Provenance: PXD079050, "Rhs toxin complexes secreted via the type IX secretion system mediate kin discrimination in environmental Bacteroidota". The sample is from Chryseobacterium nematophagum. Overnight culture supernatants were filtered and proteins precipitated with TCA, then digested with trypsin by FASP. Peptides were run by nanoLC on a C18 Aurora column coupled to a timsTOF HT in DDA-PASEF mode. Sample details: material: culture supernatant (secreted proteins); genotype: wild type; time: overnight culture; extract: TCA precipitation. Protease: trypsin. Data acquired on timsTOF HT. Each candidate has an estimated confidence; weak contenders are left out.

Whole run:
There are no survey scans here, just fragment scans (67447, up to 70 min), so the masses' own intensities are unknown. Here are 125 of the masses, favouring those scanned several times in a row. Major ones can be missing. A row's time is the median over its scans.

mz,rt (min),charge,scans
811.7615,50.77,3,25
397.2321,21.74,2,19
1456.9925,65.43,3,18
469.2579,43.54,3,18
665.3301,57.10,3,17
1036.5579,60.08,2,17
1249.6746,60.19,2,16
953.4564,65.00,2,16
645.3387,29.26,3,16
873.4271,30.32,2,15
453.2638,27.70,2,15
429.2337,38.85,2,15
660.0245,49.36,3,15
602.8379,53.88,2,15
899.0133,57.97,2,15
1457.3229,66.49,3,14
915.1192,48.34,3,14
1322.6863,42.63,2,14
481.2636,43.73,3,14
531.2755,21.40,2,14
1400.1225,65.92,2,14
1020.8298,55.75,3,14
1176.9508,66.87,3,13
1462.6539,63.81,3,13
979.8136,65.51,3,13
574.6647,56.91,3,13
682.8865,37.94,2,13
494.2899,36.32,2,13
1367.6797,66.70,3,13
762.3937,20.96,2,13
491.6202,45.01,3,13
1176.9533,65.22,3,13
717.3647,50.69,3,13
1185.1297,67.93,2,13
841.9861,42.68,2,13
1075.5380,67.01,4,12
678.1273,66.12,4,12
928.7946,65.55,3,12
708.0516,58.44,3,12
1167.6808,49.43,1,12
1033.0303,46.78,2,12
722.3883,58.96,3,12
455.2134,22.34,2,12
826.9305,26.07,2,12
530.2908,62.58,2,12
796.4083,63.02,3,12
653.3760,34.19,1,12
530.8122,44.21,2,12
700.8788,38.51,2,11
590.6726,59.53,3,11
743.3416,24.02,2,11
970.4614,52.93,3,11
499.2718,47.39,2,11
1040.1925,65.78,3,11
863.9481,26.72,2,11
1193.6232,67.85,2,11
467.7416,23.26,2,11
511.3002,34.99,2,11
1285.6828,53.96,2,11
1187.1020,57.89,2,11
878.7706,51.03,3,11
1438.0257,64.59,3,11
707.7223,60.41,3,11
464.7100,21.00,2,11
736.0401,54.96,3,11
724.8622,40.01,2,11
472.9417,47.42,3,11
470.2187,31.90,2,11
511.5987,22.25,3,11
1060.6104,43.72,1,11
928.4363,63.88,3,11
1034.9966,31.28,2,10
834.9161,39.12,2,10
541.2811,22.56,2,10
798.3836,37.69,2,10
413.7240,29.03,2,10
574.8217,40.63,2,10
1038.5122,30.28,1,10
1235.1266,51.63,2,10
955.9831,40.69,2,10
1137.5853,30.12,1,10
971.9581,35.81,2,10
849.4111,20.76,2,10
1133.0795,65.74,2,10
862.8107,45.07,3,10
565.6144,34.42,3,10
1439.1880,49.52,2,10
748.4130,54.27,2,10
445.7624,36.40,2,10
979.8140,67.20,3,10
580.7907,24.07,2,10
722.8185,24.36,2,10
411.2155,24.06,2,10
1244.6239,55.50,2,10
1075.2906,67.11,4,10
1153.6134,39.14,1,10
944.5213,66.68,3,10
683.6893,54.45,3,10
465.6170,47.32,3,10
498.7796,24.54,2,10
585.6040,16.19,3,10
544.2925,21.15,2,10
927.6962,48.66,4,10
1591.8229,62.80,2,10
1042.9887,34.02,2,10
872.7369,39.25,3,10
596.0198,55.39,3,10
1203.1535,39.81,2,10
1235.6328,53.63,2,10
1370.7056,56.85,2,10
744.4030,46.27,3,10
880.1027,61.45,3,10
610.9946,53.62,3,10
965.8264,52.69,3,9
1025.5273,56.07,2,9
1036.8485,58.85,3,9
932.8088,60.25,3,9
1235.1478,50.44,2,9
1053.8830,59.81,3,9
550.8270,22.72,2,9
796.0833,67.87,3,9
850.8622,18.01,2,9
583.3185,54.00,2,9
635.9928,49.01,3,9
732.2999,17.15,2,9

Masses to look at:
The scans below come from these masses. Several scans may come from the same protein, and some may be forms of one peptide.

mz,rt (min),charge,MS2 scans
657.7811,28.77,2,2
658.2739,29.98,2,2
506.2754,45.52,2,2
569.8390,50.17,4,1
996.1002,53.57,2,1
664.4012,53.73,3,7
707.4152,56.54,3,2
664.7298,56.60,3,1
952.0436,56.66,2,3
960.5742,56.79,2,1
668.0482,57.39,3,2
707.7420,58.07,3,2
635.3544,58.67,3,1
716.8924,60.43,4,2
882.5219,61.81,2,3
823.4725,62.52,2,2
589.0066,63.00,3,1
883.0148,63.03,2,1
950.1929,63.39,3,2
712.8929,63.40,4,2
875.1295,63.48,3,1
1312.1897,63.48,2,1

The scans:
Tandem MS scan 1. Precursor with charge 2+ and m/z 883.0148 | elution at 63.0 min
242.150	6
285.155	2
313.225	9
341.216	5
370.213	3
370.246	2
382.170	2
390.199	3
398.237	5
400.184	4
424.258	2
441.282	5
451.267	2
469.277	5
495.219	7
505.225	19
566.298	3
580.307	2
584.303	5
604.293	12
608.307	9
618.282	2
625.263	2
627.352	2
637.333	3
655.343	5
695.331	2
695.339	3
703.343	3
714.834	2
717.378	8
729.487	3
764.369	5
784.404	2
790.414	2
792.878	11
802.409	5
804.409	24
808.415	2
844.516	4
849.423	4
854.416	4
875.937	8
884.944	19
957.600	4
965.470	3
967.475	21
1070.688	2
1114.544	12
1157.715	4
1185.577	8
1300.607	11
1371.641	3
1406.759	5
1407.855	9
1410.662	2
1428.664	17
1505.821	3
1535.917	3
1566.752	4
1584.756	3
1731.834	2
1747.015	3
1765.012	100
Identified fragments: {"495.219": "b4", "566.298": "b10-H2O++", "580.307": "a5", "608.307": "b5", "695.339": "b6", "729.487": "y7", "790.414": "b7-H2O", "808.415": "b7", "844.516": "y8", "957.600": "y9", "1070.688": "y10", "1157.715": "y11", "1406.759": "b13", "1407.855": "y13", "1505.821": "b14", "1765.012": "precursor"}
Rank 1: DIQ(deam)HISILDLSGIVIK (75%)
Protein: T9SS C-terminal target domain-containing protein (D1632_04245, A0A3M7LGH3), if the peptide is right

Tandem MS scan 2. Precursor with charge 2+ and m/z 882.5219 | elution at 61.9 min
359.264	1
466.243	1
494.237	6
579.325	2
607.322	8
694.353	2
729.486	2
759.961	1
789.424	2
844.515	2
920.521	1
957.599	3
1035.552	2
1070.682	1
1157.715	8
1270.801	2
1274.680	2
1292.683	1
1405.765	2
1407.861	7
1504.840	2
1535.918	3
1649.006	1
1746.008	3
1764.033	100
Identified fragments: {"359.264": "y3", "466.243": "a4", "494.237": "b4", "579.325": "a5", "607.322": "b5", "694.353": "b6", "729.486": "y7", "789.424": "b7-H2O", "844.515": "y8", "920.521": "b8", "957.599": "y9", "1035.552": "b9", "1070.682": "y10", "1157.715": "y11", "1270.801": "y12", "1274.680": "b12-H2O", "1292.683": "b12", "1405.765": "b13", "1407.861": "y13", "1504.840": "b14", "1535.918": "y14", "1649.006": "y15", "1764.033": "precursor"}
Rank 1: DIQHISILDLSGIVIK (99%)
Protein: T9SS C-terminal target domain-containing protein (D1632_04245, A0A3M7LGH3)

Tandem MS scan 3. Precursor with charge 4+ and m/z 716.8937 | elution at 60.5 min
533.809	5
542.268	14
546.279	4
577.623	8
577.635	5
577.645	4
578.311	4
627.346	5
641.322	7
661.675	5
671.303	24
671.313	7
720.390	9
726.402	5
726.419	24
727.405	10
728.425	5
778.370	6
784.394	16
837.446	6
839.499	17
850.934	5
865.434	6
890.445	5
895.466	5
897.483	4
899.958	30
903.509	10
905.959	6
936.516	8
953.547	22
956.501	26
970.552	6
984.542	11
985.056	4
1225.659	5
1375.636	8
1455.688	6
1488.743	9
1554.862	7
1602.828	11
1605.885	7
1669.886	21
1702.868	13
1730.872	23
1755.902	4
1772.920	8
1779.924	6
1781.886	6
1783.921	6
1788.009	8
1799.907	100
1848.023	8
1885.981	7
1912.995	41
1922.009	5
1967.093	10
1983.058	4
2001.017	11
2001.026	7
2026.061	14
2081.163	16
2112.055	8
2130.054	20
Identified fragments: {"533.809": "b10++", "542.268": "y4", "627.346": "b6", "671.303": "y5", "720.390": "y6-CH4SO", "726.419": "b7", "784.394": "y6", "839.499": "b8", "897.483": "y7", "899.958": "y15++", "936.516": "b9-NH3", "953.547": "b9", "956.501": "y16++", "984.542": "b18++", "1554.862": "y13", "1605.885": "y14-CH4SO", "1669.886": "y14", "1781.886": "y15-NH3", "1788.009": "b17-NH3", "1848.023": "y16-CH4SO", "2026.061": "y17", "2081.163": "b19"}
Rank 1: IKNPSSVLNLEDLKPGVYLLEFTM(ox)K (90%)
Protein: T9SS C-terminal target domain-containing protein (D1632_04245, A0A3M7LGH3)

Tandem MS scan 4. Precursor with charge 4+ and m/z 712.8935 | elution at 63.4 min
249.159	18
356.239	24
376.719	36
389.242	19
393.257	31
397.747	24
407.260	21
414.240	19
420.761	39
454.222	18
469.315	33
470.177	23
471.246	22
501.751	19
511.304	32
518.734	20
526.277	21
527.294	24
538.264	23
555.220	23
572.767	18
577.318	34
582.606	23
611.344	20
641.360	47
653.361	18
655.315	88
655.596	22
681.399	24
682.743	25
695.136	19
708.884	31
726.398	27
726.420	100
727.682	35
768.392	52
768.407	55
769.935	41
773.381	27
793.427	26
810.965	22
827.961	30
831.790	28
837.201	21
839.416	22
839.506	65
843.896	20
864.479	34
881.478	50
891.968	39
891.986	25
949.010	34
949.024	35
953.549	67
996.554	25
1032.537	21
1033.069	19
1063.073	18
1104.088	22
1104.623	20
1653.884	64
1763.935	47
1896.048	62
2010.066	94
Compared with scan 3, the neutral mass is about 16.00 Da lighter. Recurring here: that scan's b7, b8 and b9. Shifted by that mass: scan 3's y4 to 526.277, y5 to 655.315, y6 to 768.392, y7 to 881.478, y14 to 1653.884.
Identified fragments: {"414.240": "SVLN internal", "471.246": "LEDL internal", "526.277": "y4", "655.315": "y5", "726.420": "b7", "768.392": "y6", "769.935": "y13++", "831.790": "y22+++", "839.506": "b8", "881.478": "y7", "891.968": "y15++", "953.549": "b9", "996.554": "y17-H2O++", "1653.884": "y14", "1896.048": "y16", "2010.066": "y17"}
Rank 1: IKNPSSVLNLEDLKPGVYLLEFTMK (90%)
Protein: T9SS C-terminal target domain-containing protein (D1632_04245, A0A3M7LGH3)

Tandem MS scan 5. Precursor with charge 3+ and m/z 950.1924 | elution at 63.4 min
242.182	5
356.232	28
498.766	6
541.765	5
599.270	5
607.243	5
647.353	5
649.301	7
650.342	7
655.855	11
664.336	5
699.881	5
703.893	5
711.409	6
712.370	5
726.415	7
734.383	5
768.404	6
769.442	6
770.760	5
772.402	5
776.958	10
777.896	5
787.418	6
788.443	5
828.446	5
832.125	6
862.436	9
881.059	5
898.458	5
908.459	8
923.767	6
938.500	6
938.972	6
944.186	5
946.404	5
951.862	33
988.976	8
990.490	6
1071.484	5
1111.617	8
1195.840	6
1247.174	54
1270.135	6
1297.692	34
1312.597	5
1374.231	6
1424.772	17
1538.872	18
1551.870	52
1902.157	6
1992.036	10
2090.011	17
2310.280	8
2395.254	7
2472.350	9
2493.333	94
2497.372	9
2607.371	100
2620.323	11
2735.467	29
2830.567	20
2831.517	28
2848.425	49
Compared with scan 3, the neutral mass is about 15.99 Da lighter. Recurring here: that scan's b7. Shifted by that mass: that scan's y6 to 768.404, y13 to 1538.872.
Identified fragments: {"242.182": "b2", "356.232": "b3", "655.855": "b12++", "703.893": "b13-NH3++", "726.415": "b7", "768.404": "y6", "944.186": "precursor-H2O+++", "1111.617": "y19++", "1247.174": "y22++", "1297.692": "y11", "1538.872": "y13", "1551.870": "b14", "1992.036": "y17-H2O", "2493.333": "y22", "2607.371": "y23", "2735.467": "y24"}
Rank 1: IKNPSSVLNLEDLKPGVYLLEFTMK (90%)
Protein: T9SS C-terminal target domain-containing protein (D1632_04245, A0A3M7LGH3)

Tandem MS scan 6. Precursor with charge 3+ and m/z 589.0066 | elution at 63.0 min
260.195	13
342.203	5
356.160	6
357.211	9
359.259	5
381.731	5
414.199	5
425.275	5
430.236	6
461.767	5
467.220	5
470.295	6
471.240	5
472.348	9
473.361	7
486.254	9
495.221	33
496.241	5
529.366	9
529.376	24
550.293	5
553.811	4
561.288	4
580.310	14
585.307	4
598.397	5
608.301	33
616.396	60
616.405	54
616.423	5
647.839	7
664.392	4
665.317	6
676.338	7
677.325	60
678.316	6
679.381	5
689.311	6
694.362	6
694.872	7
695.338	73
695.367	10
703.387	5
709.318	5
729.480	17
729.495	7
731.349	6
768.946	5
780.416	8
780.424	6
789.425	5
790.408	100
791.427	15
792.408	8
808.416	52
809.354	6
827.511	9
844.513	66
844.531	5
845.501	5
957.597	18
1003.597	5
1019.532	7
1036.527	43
Relative to scan 2, the neutral mass is about 0.97 Da heavier. Recurring here: scan 2's y3, y7, y8 and y9. Shifted by that mass: that scan's b5 to 608.301, b6 to 695.338, b9 to 1036.527.
Identified fragments: {"260.195": "y2", "342.203": "ILD internal", "357.211": "SGIV internal", "359.259": "y3", "467.220": "a4", "470.295": "y9-H2O++", "472.348": "y4", "495.221": "b4", "529.376": "y5", "580.310": "a5", "598.397": "y6-H2O", "608.301": "b5", "616.405": "y6", "677.325": "b6-H2O", "678.316": "b6-NH3", "694.872": "b13-H2O++", "695.338": "b6", "695.367": "b13-NH3++", "729.480": "y7", "768.946": "y14++", "780.424": "a7", "790.408": "b7-H2O", "808.416": "b7", "844.513": "y8", "957.597": "y9", "1036.527": "b9"}
Rank 1: DIQ(deam)HISILDLSGIVIK (95%)
Protein: T9SS C-terminal target domain-containing protein (D1632_04245, A0A3M7LGH3)

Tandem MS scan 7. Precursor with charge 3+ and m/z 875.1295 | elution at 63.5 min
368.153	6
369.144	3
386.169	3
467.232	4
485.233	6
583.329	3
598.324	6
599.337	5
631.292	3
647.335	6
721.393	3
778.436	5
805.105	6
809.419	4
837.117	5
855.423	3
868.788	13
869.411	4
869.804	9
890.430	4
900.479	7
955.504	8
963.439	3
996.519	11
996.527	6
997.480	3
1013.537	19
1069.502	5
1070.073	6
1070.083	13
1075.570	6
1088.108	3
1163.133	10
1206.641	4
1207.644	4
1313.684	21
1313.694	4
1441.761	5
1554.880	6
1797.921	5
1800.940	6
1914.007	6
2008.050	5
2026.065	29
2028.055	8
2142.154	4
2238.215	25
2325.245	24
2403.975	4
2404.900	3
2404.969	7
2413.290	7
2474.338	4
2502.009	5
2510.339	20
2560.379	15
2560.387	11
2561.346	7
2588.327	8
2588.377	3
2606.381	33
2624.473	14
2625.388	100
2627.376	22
Against scan 3, the neutral mass is about 241.18 Da lighter. The peaks in common include that scan's y13 and y17. Moved by the same mass: that scan's b6 to 386.169 (b4 here), b7 to 485.233 (b5 here), b8 to 598.324 (b6 here).
Identified fragments: {"368.153": "b4-H2O", "369.144": "b4-NH3", "386.169": "b4", "467.232": "b5-H2O", "485.233": "b5", "598.324": "b6", "647.335": "b12-NH3++", "721.393": "y12++", "837.117": "y22+++", "1013.537": "y17++", "1069.502": "b10", "1070.073": "y18++", "1163.133": "y20++", "1206.641": "y21++", "1313.684": "y11", "1441.761": "y12", "1554.880": "y13", "2008.050": "y17-H2O", "2026.065": "y17", "2238.215": "y19", "2325.245": "y20"}
Rank 1: NPSSVLNLEDLKPGVYLLEFTM(ox)K (90%)
Protein: T9SS C-terminal target domain-containing protein (D1632_04245, A0A3M7LGH3)

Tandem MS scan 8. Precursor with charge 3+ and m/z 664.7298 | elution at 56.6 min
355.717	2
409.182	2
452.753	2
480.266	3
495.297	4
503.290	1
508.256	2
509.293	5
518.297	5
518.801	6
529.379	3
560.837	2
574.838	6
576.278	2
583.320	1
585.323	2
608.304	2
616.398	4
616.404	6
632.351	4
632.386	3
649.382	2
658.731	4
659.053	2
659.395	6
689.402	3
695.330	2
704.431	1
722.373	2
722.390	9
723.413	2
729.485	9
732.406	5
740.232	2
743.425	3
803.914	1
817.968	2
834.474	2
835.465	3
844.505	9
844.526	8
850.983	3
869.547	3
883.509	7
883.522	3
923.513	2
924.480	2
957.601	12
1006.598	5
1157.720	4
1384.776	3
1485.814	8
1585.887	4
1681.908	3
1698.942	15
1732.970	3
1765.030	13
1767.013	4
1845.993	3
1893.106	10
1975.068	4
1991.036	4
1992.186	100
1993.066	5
Compared with scan 6, the neutral mass is about 227.17 Da heavier. Shared peaks include that scan's y5, y6, y7, y8 and y9. Shifted by that mass: that scan's b4 to 722.390 (b6 here), b5 to 835.465 (b7 here).
Identified fragments: {"452.753": "b8-H2O++", "509.293": "b9-H2O++", "518.297": "b9++", "518.801": "b9++ 13C", "529.379": "y5", "574.838": "b10++", "585.323": "b5", "616.404": "y6", "632.351": "b11++", "658.731": "precursor-H2O+++", "659.053": "precursor-NH3+++", "704.431": "y13++", "722.390": "b6", "723.413": "b13-H2O++", "729.485": "y7", "732.406": "b13++", "835.465": "b7", "844.505": "y8", "957.601": "y9", "1157.720": "y11", "1732.970": "b16", "1765.030": "y16", "1893.106": "y17", "1992.186": "precursor"}
Rank 1: VKDIQ(deam)HISILDLSGIVIK (95%)
Protein: T9SS C-terminal target domain-containing protein (D1632_04245, A0A3M7LGH3)

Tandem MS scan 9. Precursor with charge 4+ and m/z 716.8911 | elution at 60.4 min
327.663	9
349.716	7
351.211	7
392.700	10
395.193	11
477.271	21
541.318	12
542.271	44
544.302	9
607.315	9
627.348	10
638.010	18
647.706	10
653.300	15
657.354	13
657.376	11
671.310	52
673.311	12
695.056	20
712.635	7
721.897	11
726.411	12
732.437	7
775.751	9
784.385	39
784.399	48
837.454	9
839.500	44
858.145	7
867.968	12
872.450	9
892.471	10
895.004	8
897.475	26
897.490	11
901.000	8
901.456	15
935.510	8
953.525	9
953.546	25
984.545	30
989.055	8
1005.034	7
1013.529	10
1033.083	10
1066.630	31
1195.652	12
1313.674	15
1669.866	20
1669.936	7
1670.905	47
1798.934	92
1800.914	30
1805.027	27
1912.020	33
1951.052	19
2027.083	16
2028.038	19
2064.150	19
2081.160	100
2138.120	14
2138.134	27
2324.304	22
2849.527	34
The same precursor as scan 3 and at about the same time. Recurring here: that scan's b9, b18++, b19, y4, y5, y6, y7 and y14.
Identified fragments: {"392.700": "y6++", "395.193": "y3", "477.271": "b9++", "542.271": "y4", "627.348": "b6", "638.010": "y16+++", "653.300": "y5-H2O", "657.354": "y11++", "671.310": "y5", "712.635": "precursor-NH3++++", "726.411": "b7", "775.751": "y20+++", "784.385": "y6", "839.500": "b8", "897.475": "y7", "953.546": "b9", "984.545": "b18++", "1005.034": "y17-NH3++", "1013.529": "y17++", "1066.630": "b10", "1195.652": "b11", "1313.674": "y11", "1669.866": "y14", "1798.934": "y15", "1805.027": "b17", "1912.020": "y16", "1951.052": "b18-NH3", "2064.150": "b19-NH3", "2081.160": "b19"}
Rank 1: IKNPSSVLNLEDLKPGVYLLEFTM(ox)K (99%)
Protein: T9SS C-terminal target domain-containing protein (D1632_04245, A0A3M7LGH3)

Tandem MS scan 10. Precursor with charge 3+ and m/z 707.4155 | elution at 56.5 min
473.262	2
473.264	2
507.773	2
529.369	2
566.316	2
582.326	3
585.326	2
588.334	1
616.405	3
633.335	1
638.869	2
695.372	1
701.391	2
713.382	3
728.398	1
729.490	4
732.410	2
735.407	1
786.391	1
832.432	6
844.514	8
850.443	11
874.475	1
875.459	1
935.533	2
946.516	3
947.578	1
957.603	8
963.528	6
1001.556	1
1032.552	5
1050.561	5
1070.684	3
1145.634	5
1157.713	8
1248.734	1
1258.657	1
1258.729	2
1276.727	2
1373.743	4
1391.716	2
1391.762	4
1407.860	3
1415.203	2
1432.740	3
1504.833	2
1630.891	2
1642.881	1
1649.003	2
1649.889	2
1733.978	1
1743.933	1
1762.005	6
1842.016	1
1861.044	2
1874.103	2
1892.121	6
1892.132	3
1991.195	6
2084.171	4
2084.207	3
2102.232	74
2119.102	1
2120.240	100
Relative to scan 2, the neutral mass is about 356.20 Da heavier. Shared peaks include scan 2's y7, y8, y9, y10, y11, y13 and y15. Moved by the same mass: that scan's b4 to 850.443 (b7 here), b5 to 963.528 (b8 here), b6 to 1050.561 (b9 here), b8 to 1276.727 (b11 here), b9 to 1391.762 (b12 here).
Identified fragments: {"473.262": "b8-H2O++", "529.369": "y5", "582.326": "b10++", "585.326": "b5", "616.405": "y6", "638.869": "b11++", "695.372": "b6-H2O", "713.382": "b6", "729.490": "y7", "832.432": "b7-H2O", "844.514": "y8", "850.443": "b7", "935.533": "a8", "957.603": "y9", "963.528": "b8", "1032.552": "b9-H2O", "1050.561": "b9", "1070.684": "y10", "1145.634": "b10-H2O", "1157.713": "y11", "1248.734": "a11", "1258.729": "b11-H2O", "1276.727": "b11", "1373.743": "b12-H2O", "1391.762": "b12", "1407.860": "y13", "1504.833": "b13", "1630.891": "b15-H2O", "1649.003": "y15", "1861.044": "b17", "1874.103": "y17-H2O", "1892.121": "y17", "1991.195": "y18", "2120.240": "precursor"}
Rank 1: EVKDIQHISILDLSGIVIK (99%)
Protein: T9SS C-terminal target domain-containing protein (D1632_04245, A0A3M7LGH3)

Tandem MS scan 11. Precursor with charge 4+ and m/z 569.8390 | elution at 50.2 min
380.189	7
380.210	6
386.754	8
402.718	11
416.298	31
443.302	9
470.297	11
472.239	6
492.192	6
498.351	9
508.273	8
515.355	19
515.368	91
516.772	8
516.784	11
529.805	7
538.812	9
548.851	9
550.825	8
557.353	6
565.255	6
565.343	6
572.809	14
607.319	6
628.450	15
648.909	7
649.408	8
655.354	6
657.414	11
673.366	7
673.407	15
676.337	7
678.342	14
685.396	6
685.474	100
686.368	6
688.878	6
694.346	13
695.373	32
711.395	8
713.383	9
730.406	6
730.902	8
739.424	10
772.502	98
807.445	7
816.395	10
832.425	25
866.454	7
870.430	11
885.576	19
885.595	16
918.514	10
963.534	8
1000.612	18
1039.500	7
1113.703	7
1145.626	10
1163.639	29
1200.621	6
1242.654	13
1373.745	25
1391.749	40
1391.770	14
Relative to scan 10, this peptide measures about 156.10 Da heavier. Recurring here: scan 10's b6, b8 and b12. Shifted by that mass: that scan's y5 to 685.474 (y6 here), y6 to 772.502 (y7 here), y7 to 885.595 (y8 here), y8 to 1000.612 (y9 here), y9 to 1113.703 (y10 here).
Identified fragments: {"386.754": "y7++", "416.298": "y3", "443.302": "y8++", "472.239": "b4", "515.368": "y4", "516.772": "b9-H2O++", "557.353": "y10++", "565.343": "precursor-H2O++++", "628.450": "y5", "648.909": "y12-NH3++", "649.408": "y12-NH3++ 13C", "657.414": "y12++", "685.474": "y6", "695.373": "b6-H2O", "713.383": "b6", "772.502": "y7", "832.425": "b7-H2O", "885.595": "y8", "963.534": "b8", "1000.612": "y9", "1113.703": "y10", "1145.626": "b10-H2O", "1163.639": "b10", "1373.745": "b12-H2O", "1391.749": "b12"}
Rank 1: EVKDIQHISILDLSGIVIKR (99%)
Protein: T9SS C-terminal target domain-containing protein (D1632_04245, A0A3M7LGH3)

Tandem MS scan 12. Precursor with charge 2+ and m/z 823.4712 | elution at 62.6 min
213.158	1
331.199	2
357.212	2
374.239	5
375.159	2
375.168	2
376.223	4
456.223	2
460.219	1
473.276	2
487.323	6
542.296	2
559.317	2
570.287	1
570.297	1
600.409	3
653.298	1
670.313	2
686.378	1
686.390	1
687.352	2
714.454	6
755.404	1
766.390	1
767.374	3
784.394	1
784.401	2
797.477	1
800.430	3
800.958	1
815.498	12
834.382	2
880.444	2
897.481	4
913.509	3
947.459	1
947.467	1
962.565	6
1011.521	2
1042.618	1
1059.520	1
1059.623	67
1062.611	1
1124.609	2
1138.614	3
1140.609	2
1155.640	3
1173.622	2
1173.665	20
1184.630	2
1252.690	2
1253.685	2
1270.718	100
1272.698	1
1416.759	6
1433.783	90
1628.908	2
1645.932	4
Identified fragments: {"213.158": "b2", "357.212": "y3-NH3", "374.239": "y3", "375.168": "YPN internal", "376.223": "b3", "456.223": "PNPF internal", "460.219": "NPFT internal", "473.276": "b4", "487.323": "y4", "570.297": "b5-NH3", "600.409": "y5", "686.390": "PFTNIL internal", "714.454": "y6", "815.498": "y7", "962.565": "y8", "1059.623": "y9", "1155.640": "y10-H2O", "1173.665": "y10", "1253.685": "y11-NH3", "1270.718": "y11", "1272.698": "b11", "1416.759": "y12-NH3", "1433.783": "y12", "1645.932": "precursor"}
Rank 1: LVYPNPFTNILNIK (99%)
Protein: T9SS C-terminal target domain-containing protein (D1632_04245, A0A3M7LGH3)

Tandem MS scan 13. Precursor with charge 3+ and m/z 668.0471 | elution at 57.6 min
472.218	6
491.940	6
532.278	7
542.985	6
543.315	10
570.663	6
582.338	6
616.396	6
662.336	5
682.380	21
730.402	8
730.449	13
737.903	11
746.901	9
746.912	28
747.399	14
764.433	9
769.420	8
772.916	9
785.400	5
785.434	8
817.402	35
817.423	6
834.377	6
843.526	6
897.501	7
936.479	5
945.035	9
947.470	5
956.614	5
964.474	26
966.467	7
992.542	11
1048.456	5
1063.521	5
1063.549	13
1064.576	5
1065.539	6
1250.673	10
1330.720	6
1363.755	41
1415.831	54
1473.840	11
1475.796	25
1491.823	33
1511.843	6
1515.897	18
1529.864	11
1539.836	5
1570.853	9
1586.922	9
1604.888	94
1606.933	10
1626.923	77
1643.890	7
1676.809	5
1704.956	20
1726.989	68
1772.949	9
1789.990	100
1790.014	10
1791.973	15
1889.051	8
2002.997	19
Relative to scan 12, this peptide measures about 356.19 Da heavier. Shifted by that mass: scan 12's y4 to 843.526 (y7 here), y5 to 956.614 (y8 here), y9 to 1415.831 (y12 here), y10 to 1529.864 (y13 here), y11 to 1626.923 (y14 here).
Identified fragments: {"472.218": "YPNP internal", "616.396": "y5", "730.449": "y6", "843.526": "y7", "945.035": "y16++", "956.614": "y8", "1415.831": "y12", "1511.843": "y13-H2O", "1529.864": "y13", "1626.923": "y14", "1772.949": "y15-NH3", "1789.990": "y15", "1889.051": "y16"}
Rank 1: LVYPNPFTNILNIKEVK (99%)
Protein: T9SS C-terminal target domain-containing protein (D1632_04245, A0A3M7LGH3)
Likely co-fragmented peptide: KAVNTSTDFVIQLDNAIKNSYVVK (4+), giving b8 817.402, b9 964.474, b10 1063.549, y11 1250.673, y12 1363.755, y13 1491.823

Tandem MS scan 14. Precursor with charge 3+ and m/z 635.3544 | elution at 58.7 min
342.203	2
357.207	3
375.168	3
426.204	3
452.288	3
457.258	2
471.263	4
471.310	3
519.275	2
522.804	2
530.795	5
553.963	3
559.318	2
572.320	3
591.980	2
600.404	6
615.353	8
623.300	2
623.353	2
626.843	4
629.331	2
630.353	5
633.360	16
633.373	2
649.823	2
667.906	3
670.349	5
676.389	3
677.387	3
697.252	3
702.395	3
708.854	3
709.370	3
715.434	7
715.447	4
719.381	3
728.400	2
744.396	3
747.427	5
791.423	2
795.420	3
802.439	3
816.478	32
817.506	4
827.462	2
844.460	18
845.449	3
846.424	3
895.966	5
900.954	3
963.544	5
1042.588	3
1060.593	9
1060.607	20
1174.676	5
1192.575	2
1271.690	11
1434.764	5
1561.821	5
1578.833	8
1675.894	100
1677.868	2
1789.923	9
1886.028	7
Identified fragments: {"342.203": "N(deam)IL internal", "357.207": "y3-NH3", "375.168": "YPN internal", "452.288": "b4-H2O", "471.263": "b8++", "600.404": "y5", "615.353": "b5-H2O", "633.360": "b5", "709.370": "b12++", "715.434": "y6", "816.478": "y7", "844.460": "b7", "963.544": "y8", "1042.588": "y9-H2O", "1060.607": "y9", "1271.690": "y11", "1434.764": "y12"}
Rank 1: EKLVYPNPFTN(deam)ILNIK (98%)
Protein: T9SS C-terminal target domain-containing protein (D1632_04245, A0A3M7LGH3)

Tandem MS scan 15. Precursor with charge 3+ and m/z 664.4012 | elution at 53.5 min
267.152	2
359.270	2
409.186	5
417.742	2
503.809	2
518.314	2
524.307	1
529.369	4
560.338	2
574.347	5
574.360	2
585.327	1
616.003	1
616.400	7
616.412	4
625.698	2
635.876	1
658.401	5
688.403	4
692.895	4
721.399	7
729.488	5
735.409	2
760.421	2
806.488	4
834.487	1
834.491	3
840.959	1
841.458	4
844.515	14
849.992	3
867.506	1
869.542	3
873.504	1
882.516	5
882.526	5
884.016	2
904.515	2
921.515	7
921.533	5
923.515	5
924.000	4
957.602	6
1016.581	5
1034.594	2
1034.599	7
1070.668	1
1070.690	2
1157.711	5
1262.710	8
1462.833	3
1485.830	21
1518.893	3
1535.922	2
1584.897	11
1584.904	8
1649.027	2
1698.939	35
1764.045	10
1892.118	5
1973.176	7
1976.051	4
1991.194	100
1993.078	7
Relative to scan 8, this peptide measures about 0.99 Da lighter. Shared peaks include that scan's y5, y6, y7, y8, y9 and y11. Shifted by that mass, divided by the ion's charge: that scan's b6 to 721.399, b7 to 834.487, b10++ to 574.347, y16 to 1764.045, y17 to 1892.118.
Identified fragments: {"359.270": "y3", "417.742": "b7++", "529.369": "y5", "574.347": "b10++", "616.400": "y6", "658.401": "precursor-H2O+++", "688.403": "b12++", "721.399": "b6", "729.488": "y7", "760.421": "b14++", "806.488": "a7", "834.487": "b7", "844.515": "y8", "873.504": "y16-H2O++", "882.516": "y16++", "921.515": "b8", "957.602": "y9", "1016.581": "b9-H2O", "1034.599": "b9", "1070.690": "y10", "1157.711": "y11", "1262.710": "b11", "1462.833": "b13", "1518.893": "y14-NH3", "1535.922": "y14", "1649.027": "y15", "1764.045": "y16", "1892.118": "y17", "1991.194": "precursor"}
Rank 1: VKDIQHISILDLSGIVIK (99%)
Protein: T9SS C-terminal target domain-containing protein (D1632_04245, A0A3M7LGH3)
Likely co-fragmented peptide: FFNVTNTGDKPLVLSNVK (3+), giving b3 409.186, y5 560.338, y8 869.542, y14 1485.830, y15 1584.897, y16 1698.939

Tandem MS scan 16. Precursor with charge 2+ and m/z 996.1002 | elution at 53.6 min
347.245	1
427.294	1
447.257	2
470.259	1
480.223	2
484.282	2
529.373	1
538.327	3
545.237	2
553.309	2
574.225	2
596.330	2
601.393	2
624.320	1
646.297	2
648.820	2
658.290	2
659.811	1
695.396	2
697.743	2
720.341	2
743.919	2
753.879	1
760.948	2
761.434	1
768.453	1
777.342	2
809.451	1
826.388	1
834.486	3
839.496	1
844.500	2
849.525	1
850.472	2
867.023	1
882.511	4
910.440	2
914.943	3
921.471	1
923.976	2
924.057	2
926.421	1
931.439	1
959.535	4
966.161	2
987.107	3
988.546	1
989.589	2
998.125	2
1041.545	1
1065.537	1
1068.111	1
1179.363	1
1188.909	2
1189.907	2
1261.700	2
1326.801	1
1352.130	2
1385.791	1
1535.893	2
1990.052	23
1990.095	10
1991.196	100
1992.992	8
Same neutral mass as scan 15, at another charge and at about the same time. Recurring here: that scan's b7, y5, y8, y14 and y16++.
Identified fragments: {"529.373": "y5", "768.453": "y14++", "834.486": "b7", "844.500": "y8", "882.511": "y16++", "987.107": "precursor-H2O++", "1535.893": "y14"}
Rank 1: VKDIQHISILDLSGIVIK (90%)
Protein: T9SS C-terminal target domain-containing protein (D1632_04245, A0A3M7LGH3)

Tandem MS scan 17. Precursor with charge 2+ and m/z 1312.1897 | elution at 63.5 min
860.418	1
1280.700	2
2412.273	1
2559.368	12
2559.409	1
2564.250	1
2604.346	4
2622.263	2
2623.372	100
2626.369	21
Identified fragments: {"2412.273": "y21", "2623.372": "precursor"}
Rank 1: NPSSVLNLEDLKPGVYLLEFTM(ox)K (60%)
Protein: T9SS C-terminal target domain-containing protein (D1632_04245, A0A3M7LGH3), if the peptide is right

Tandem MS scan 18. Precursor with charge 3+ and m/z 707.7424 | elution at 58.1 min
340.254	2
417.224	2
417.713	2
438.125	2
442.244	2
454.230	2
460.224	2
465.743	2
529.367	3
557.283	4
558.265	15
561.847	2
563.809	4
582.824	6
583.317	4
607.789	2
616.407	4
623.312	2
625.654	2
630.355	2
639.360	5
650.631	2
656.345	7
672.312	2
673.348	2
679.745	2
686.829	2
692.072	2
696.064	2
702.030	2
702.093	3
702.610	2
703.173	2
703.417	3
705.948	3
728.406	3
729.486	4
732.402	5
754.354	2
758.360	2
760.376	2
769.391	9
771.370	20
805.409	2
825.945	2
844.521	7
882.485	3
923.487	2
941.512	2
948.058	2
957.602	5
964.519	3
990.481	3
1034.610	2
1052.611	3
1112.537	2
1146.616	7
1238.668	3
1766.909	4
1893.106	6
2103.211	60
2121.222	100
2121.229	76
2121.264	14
Compared with scan 10, this peptide measures about 0.98 Da heavier. Shared peaks include scan 10's y5, y6, y7, y8 and y9. Shifted by that mass, divided by the ion's charge: scan 10's b8 to 964.519, b10++ to 582.824, b11++ to 639.360, y17 to 1893.106.
Identified fragments: {"454.230": "b4-H2O", "529.367": "y5", "582.824": "b10++", "616.407": "y6", "630.355": "b11-H2O++", "639.360": "b11++", "729.486": "y7", "844.521": "y8", "957.602": "y9", "964.519": "b8", "1146.616": "b10-H2O", "1893.106": "y17", "2121.229": "precursor"}
Rank 1: EVKDIQ(deam)HISILDLSGIVIK (85%)
Protein: T9SS C-terminal target domain-containing protein (D1632_04245, A0A3M7LGH3)

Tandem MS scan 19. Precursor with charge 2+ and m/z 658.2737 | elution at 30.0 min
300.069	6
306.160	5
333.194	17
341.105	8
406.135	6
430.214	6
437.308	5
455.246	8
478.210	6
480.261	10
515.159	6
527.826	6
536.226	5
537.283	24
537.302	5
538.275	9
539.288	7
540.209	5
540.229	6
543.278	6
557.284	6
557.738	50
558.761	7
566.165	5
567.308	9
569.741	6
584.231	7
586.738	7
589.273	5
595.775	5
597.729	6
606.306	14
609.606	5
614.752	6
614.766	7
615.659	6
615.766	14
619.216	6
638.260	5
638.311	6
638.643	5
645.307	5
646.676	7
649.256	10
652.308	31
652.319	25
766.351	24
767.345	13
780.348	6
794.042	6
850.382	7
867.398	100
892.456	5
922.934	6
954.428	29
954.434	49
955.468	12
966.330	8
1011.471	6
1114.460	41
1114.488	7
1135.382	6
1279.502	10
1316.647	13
Identified fragments: {"333.194": "y2", "480.261": "y3", "537.283": "y4", "557.738": "y9++", "614.752": "y10++", "652.308": "y5", "766.351": "y6", "850.382": "y7-NH3", "867.398": "y7", "954.434": "y8", "966.330": "b9-NH3", "1114.460": "y9"}
Rank 1: SNC(cam)STNN(deam)GFWK (99%)
Protein: T9SS C-terminal target domain-containing protein (D1632_04245, A0A3M7LGH3)

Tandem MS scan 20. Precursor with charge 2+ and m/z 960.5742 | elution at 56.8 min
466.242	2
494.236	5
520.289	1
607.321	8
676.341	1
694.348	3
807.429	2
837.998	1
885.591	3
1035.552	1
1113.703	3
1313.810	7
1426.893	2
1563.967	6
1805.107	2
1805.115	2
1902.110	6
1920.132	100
Compared with scan 2, this peptide measures about 156.10 Da heavier. Shared peaks include scan 2's b4, b5, b6 and b9. Moved by the same mass: that scan's y7 to 885.591 (y8 here), y9 to 1113.703 (y10 here), y11 to 1313.810 (y12 here), y12 to 1426.893 (y13 here), y13 to 1563.967 (y14 here).
Identified fragments: {"466.242": "a4", "494.236": "b4", "607.321": "b5", "676.341": "b6-H2O", "694.348": "b6", "807.429": "b7", "837.998": "y15-NH3++", "885.591": "y8", "1035.552": "b9", "1113.703": "y10", "1313.810": "y12", "1426.893": "y13", "1563.967": "y14", "1805.107": "y16", "1920.132": "precursor"}
Rank 1: DIQHISILDLSGIVIKR (90%)
Protein: T9SS C-terminal target domain-containing protein (D1632_04245, A0A3M7LGH3)

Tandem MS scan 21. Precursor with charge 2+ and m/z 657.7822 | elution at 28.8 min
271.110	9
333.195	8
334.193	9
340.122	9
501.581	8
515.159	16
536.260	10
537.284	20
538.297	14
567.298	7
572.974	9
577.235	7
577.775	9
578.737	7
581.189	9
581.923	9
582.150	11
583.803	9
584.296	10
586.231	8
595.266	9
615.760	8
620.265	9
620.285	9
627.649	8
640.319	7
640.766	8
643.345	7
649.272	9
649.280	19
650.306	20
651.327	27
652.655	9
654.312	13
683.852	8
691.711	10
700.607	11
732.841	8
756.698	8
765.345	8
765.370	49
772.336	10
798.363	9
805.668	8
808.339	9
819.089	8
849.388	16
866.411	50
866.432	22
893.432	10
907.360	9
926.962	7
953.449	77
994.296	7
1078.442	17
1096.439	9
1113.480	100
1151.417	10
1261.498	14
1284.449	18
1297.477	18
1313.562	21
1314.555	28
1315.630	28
Against scan 19, this peptide measures about 0.98 Da lighter. The peaks in common include that scan's y2 and y4. Shifted by that mass: that scan's y5 to 651.327, y6 to 765.370, y7 to 866.411, y8 to 953.449, y9 to 1113.480.
Identified fragments: {"333.195": "y2", "537.284": "y4", "649.272": "precursor-NH3++", "651.327": "y5", "765.370": "y6", "849.388": "y7-NH3", "866.411": "y7", "953.449": "y8", "1113.480": "y9", "1151.417": "b10-NH3", "1314.555": "precursor"}
Rank 1: SNC(cam)STNNGFWK (99%)
Protein: T9SS C-terminal target domain-containing protein (D1632_04245, A0A3M7LGH3)

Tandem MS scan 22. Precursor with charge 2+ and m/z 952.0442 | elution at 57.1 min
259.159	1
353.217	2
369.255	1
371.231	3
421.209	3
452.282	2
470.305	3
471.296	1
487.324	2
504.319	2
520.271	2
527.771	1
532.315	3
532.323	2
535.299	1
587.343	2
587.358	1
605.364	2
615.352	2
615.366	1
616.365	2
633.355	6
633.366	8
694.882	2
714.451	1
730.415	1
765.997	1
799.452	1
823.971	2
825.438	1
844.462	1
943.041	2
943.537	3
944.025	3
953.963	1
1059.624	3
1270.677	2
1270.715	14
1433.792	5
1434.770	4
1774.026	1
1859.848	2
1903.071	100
Against scan 14, the neutral mass is about 0.97 Da lighter. Shared peaks include that scan's b5 and b7. Shifted by that mass: that scan's y6 to 714.451, y9 to 1059.624, y11 to 1270.715, y12 to 1433.792.
Identified fragments: {"353.217": "b3-H2O", "371.231": "b3", "452.282": "b4-H2O", "470.305": "b4", "487.324": "y4", "504.319": "KLVY internal", "587.343": "y10++", "605.364": "a5", "615.352": "b5-H2O", "633.366": "b5", "714.451": "y6", "730.415": "b6", "844.462": "b7", "943.041": "precursor-H2O++", "943.537": "precursor-NH3++", "1059.624": "y9", "1270.715": "y11", "1433.792": "y12", "1774.026": "y15", "1903.071": "precursor"}
Rank 1: EKLVYPNPFTNILNIK (99%)
Protein: T9SS C-terminal target domain-containing protein (D1632_04245, A0A3M7LGH3)

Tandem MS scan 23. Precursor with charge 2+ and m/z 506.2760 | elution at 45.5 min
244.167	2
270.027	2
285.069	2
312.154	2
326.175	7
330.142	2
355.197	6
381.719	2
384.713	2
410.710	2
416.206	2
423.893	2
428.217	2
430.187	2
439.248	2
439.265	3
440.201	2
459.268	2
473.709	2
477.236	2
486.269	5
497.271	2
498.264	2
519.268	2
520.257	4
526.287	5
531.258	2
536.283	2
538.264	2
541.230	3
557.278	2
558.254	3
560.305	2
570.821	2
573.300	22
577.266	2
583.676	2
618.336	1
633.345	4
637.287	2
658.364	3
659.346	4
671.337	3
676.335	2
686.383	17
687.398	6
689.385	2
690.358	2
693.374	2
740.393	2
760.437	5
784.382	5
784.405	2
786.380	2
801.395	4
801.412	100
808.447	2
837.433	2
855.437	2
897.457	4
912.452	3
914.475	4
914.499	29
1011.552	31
Identified fragments: {"244.167": "y2", "326.175": "b3", "330.142": "SNQ internal", "355.197": "y3-NH3", "486.269": "y4", "497.271": "precursor-H2O++", "526.287": "b5", "573.300": "y5", "686.383": "y6", "784.382": "y7-NH3", "801.412": "y7", "897.457": "y8-NH3", "914.499": "y8", "1011.552": "precursor"}
Rank 1: PIDISNQPK (85%); PIDLSNQPK (10%)
Protein: T9SS C-terminal target domain-containing protein (D1632_04245, A0A3M7LGH3)

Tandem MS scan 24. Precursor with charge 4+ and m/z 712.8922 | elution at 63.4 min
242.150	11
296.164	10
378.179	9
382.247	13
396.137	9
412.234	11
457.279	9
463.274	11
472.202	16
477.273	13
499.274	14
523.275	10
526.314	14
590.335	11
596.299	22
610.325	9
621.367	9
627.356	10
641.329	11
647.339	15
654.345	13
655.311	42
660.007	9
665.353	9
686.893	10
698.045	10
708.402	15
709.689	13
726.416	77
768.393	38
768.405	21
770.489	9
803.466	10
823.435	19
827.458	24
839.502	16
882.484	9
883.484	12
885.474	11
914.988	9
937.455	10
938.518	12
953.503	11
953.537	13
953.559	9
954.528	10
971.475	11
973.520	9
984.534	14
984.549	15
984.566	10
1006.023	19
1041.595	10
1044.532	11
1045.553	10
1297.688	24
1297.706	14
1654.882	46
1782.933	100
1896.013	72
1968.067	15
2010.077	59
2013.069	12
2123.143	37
Same precursor as scan 4 and at about the same time. Recurring here: that scan's b7, b8, b9, y5, y6, y16 and y17.
Identified fragments: {"382.247": "KPGV internal", "472.202": "NLED internal", "477.273": "b9++", "610.325": "b6-NH3", "627.356": "b6", "647.339": "b12-NH3++", "655.311": "y5", "708.402": "precursor-H2O++++", "726.416": "b7", "768.393": "y6", "827.458": "y14++", "839.502": "b8", "953.537": "b9", "984.549": "b18++", "1044.532": "y8", "1297.688": "y11", "1782.933": "y15", "1896.013": "y16", "1968.067": "b18", "2010.077": "y17", "2123.143": "y18"}
Rank 1: IKNPSSVLNLEDLKPGVYLLEFTMK (90%)
Protein: T9SS C-terminal target domain-containing protein (D1632_04245, A0A3M7LGH3)

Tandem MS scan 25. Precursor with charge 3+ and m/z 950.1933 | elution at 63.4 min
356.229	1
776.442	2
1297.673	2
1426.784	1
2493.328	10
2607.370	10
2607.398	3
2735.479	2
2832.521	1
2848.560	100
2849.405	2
Same precursor as scan 5 and at about the same time. The peaks in common include that scan's b3, y11, y22, y23 and y24.
Identified fragments: {"356.229": "b3", "776.442": "b14++", "1297.673": "y11", "2493.328": "y22", "2607.370": "y23", "2735.479": "y24", "2848.560": "precursor"}
Rank 1: IKNPSSVLNLEDLKPGVYLLEFTMK (60%)
Protein: T9SS C-terminal target domain-containing protein (D1632_04245, A0A3M7LGH3), if the peptide is right

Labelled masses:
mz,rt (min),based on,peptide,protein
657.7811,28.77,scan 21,SNC(cam)STNNGFWK,T9SS C-terminal target domain-containing protein (A0A3M7LGH3)
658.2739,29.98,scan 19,SNC(cam)STNN(deam)GFWK,T9SS C-terminal target domain-containing protein (A0A3M7LGH3)
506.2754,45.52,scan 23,PIDISNQPK,T9SS C-terminal target domain-containing protein (A0A3M7LGH3)
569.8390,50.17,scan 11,EVKDIQHISILDLSGIVIKR,T9SS C-terminal target domain-containing protein (A0A3M7LGH3)
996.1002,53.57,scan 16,VKDIQHISILDLSGIVIK,T9SS C-terminal target domain-containing protein (A0A3M7LGH3)
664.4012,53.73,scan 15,VKDIQHISILDLSGIVIK,T9SS C-terminal target domain-containing protein (A0A3M7LGH3)
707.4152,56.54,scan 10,EVKDIQHISILDLSGIVIK,T9SS C-terminal target domain-containing protein (A0A3M7LGH3)
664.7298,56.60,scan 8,VKDIQ(deam)HISILDLSGIVIK,T9SS C-terminal target domain-containing protein (A0A3M7LGH3)
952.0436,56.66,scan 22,EKLVYPNPFTNILNIK,T9SS C-terminal target domain-containing protein (A0A3M7LGH3)
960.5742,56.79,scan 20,DIQHISILDLSGIVIKR,T9SS C-terminal target domain-containing protein (A0A3M7LGH3)
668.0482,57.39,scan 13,LVYPNPFTNILNIKEVK,T9SS C-terminal target domain-containing protein (A0A3M7LGH3)
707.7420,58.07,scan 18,EVKDIQ(deam)HISILDLSGIVIK,T9SS C-terminal target domain-containing protein (A0A3M7LGH3)
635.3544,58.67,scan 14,EKLVYPNPFTN(deam)ILNIK,T9SS C-terminal target domain-containing protein (A0A3M7LGH3)
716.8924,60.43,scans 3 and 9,IKNPSSVLNLEDLKPGVYLLEFTM(ox)K,T9SS C-terminal target domain-containing protein (A0A3M7LGH3)
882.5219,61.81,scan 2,DIQHISILDLSGIVIK,T9SS C-terminal target domain-containing protein (A0A3M7LGH3)
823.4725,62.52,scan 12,LVYPNPFTNILNIK,T9SS C-terminal target domain-containing protein (A0A3M7LGH3)
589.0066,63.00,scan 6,DIQ(deam)HISILDLSGIVIK,T9SS C-terminal target domain-containing protein (A0A3M7LGH3)
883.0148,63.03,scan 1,DIQ(deam)HISILDLSGIVIK (uncertain),"T9SS C-terminal target domain-containing protein (A0A3M7LGH3), if the peptide is right"
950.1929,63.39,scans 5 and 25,IKNPSSVLNLEDLKPGVYLLEFTMK,T9SS C-terminal target domain-containing protein (A0A3M7LGH3)
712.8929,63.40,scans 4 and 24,IKNPSSVLNLEDLKPGVYLLEFTMK,T9SS C-terminal target domain-containing protein (A0A3M7LGH3)
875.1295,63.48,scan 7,NPSSVLNLEDLKPGVYLLEFTM(ox)K,T9SS C-terminal target domain-containing protein (A0A3M7LGH3)
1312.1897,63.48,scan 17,NPSSVLNLEDLKPGVYLLEFTM(ox)K (uncertain),"T9SS C-terminal target domain-containing protein (A0A3M7LGH3), if the peptide is right"

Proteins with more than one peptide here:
- Scans 2, 3, 4, 5, 6, 7, 8, 9, 10, 11, 12, 13, 14, 15, 16, 18, 19, 20, 21, 22, 23 and 24: 12 peptides of T9SS C-terminal target domain-containing protein (D1632_04245, A0A3M7LGH3). These scans cover residues 203-211, 315-325 and 484-544 of its 556 residues. Scans 1, 17 and 25 may belong here too.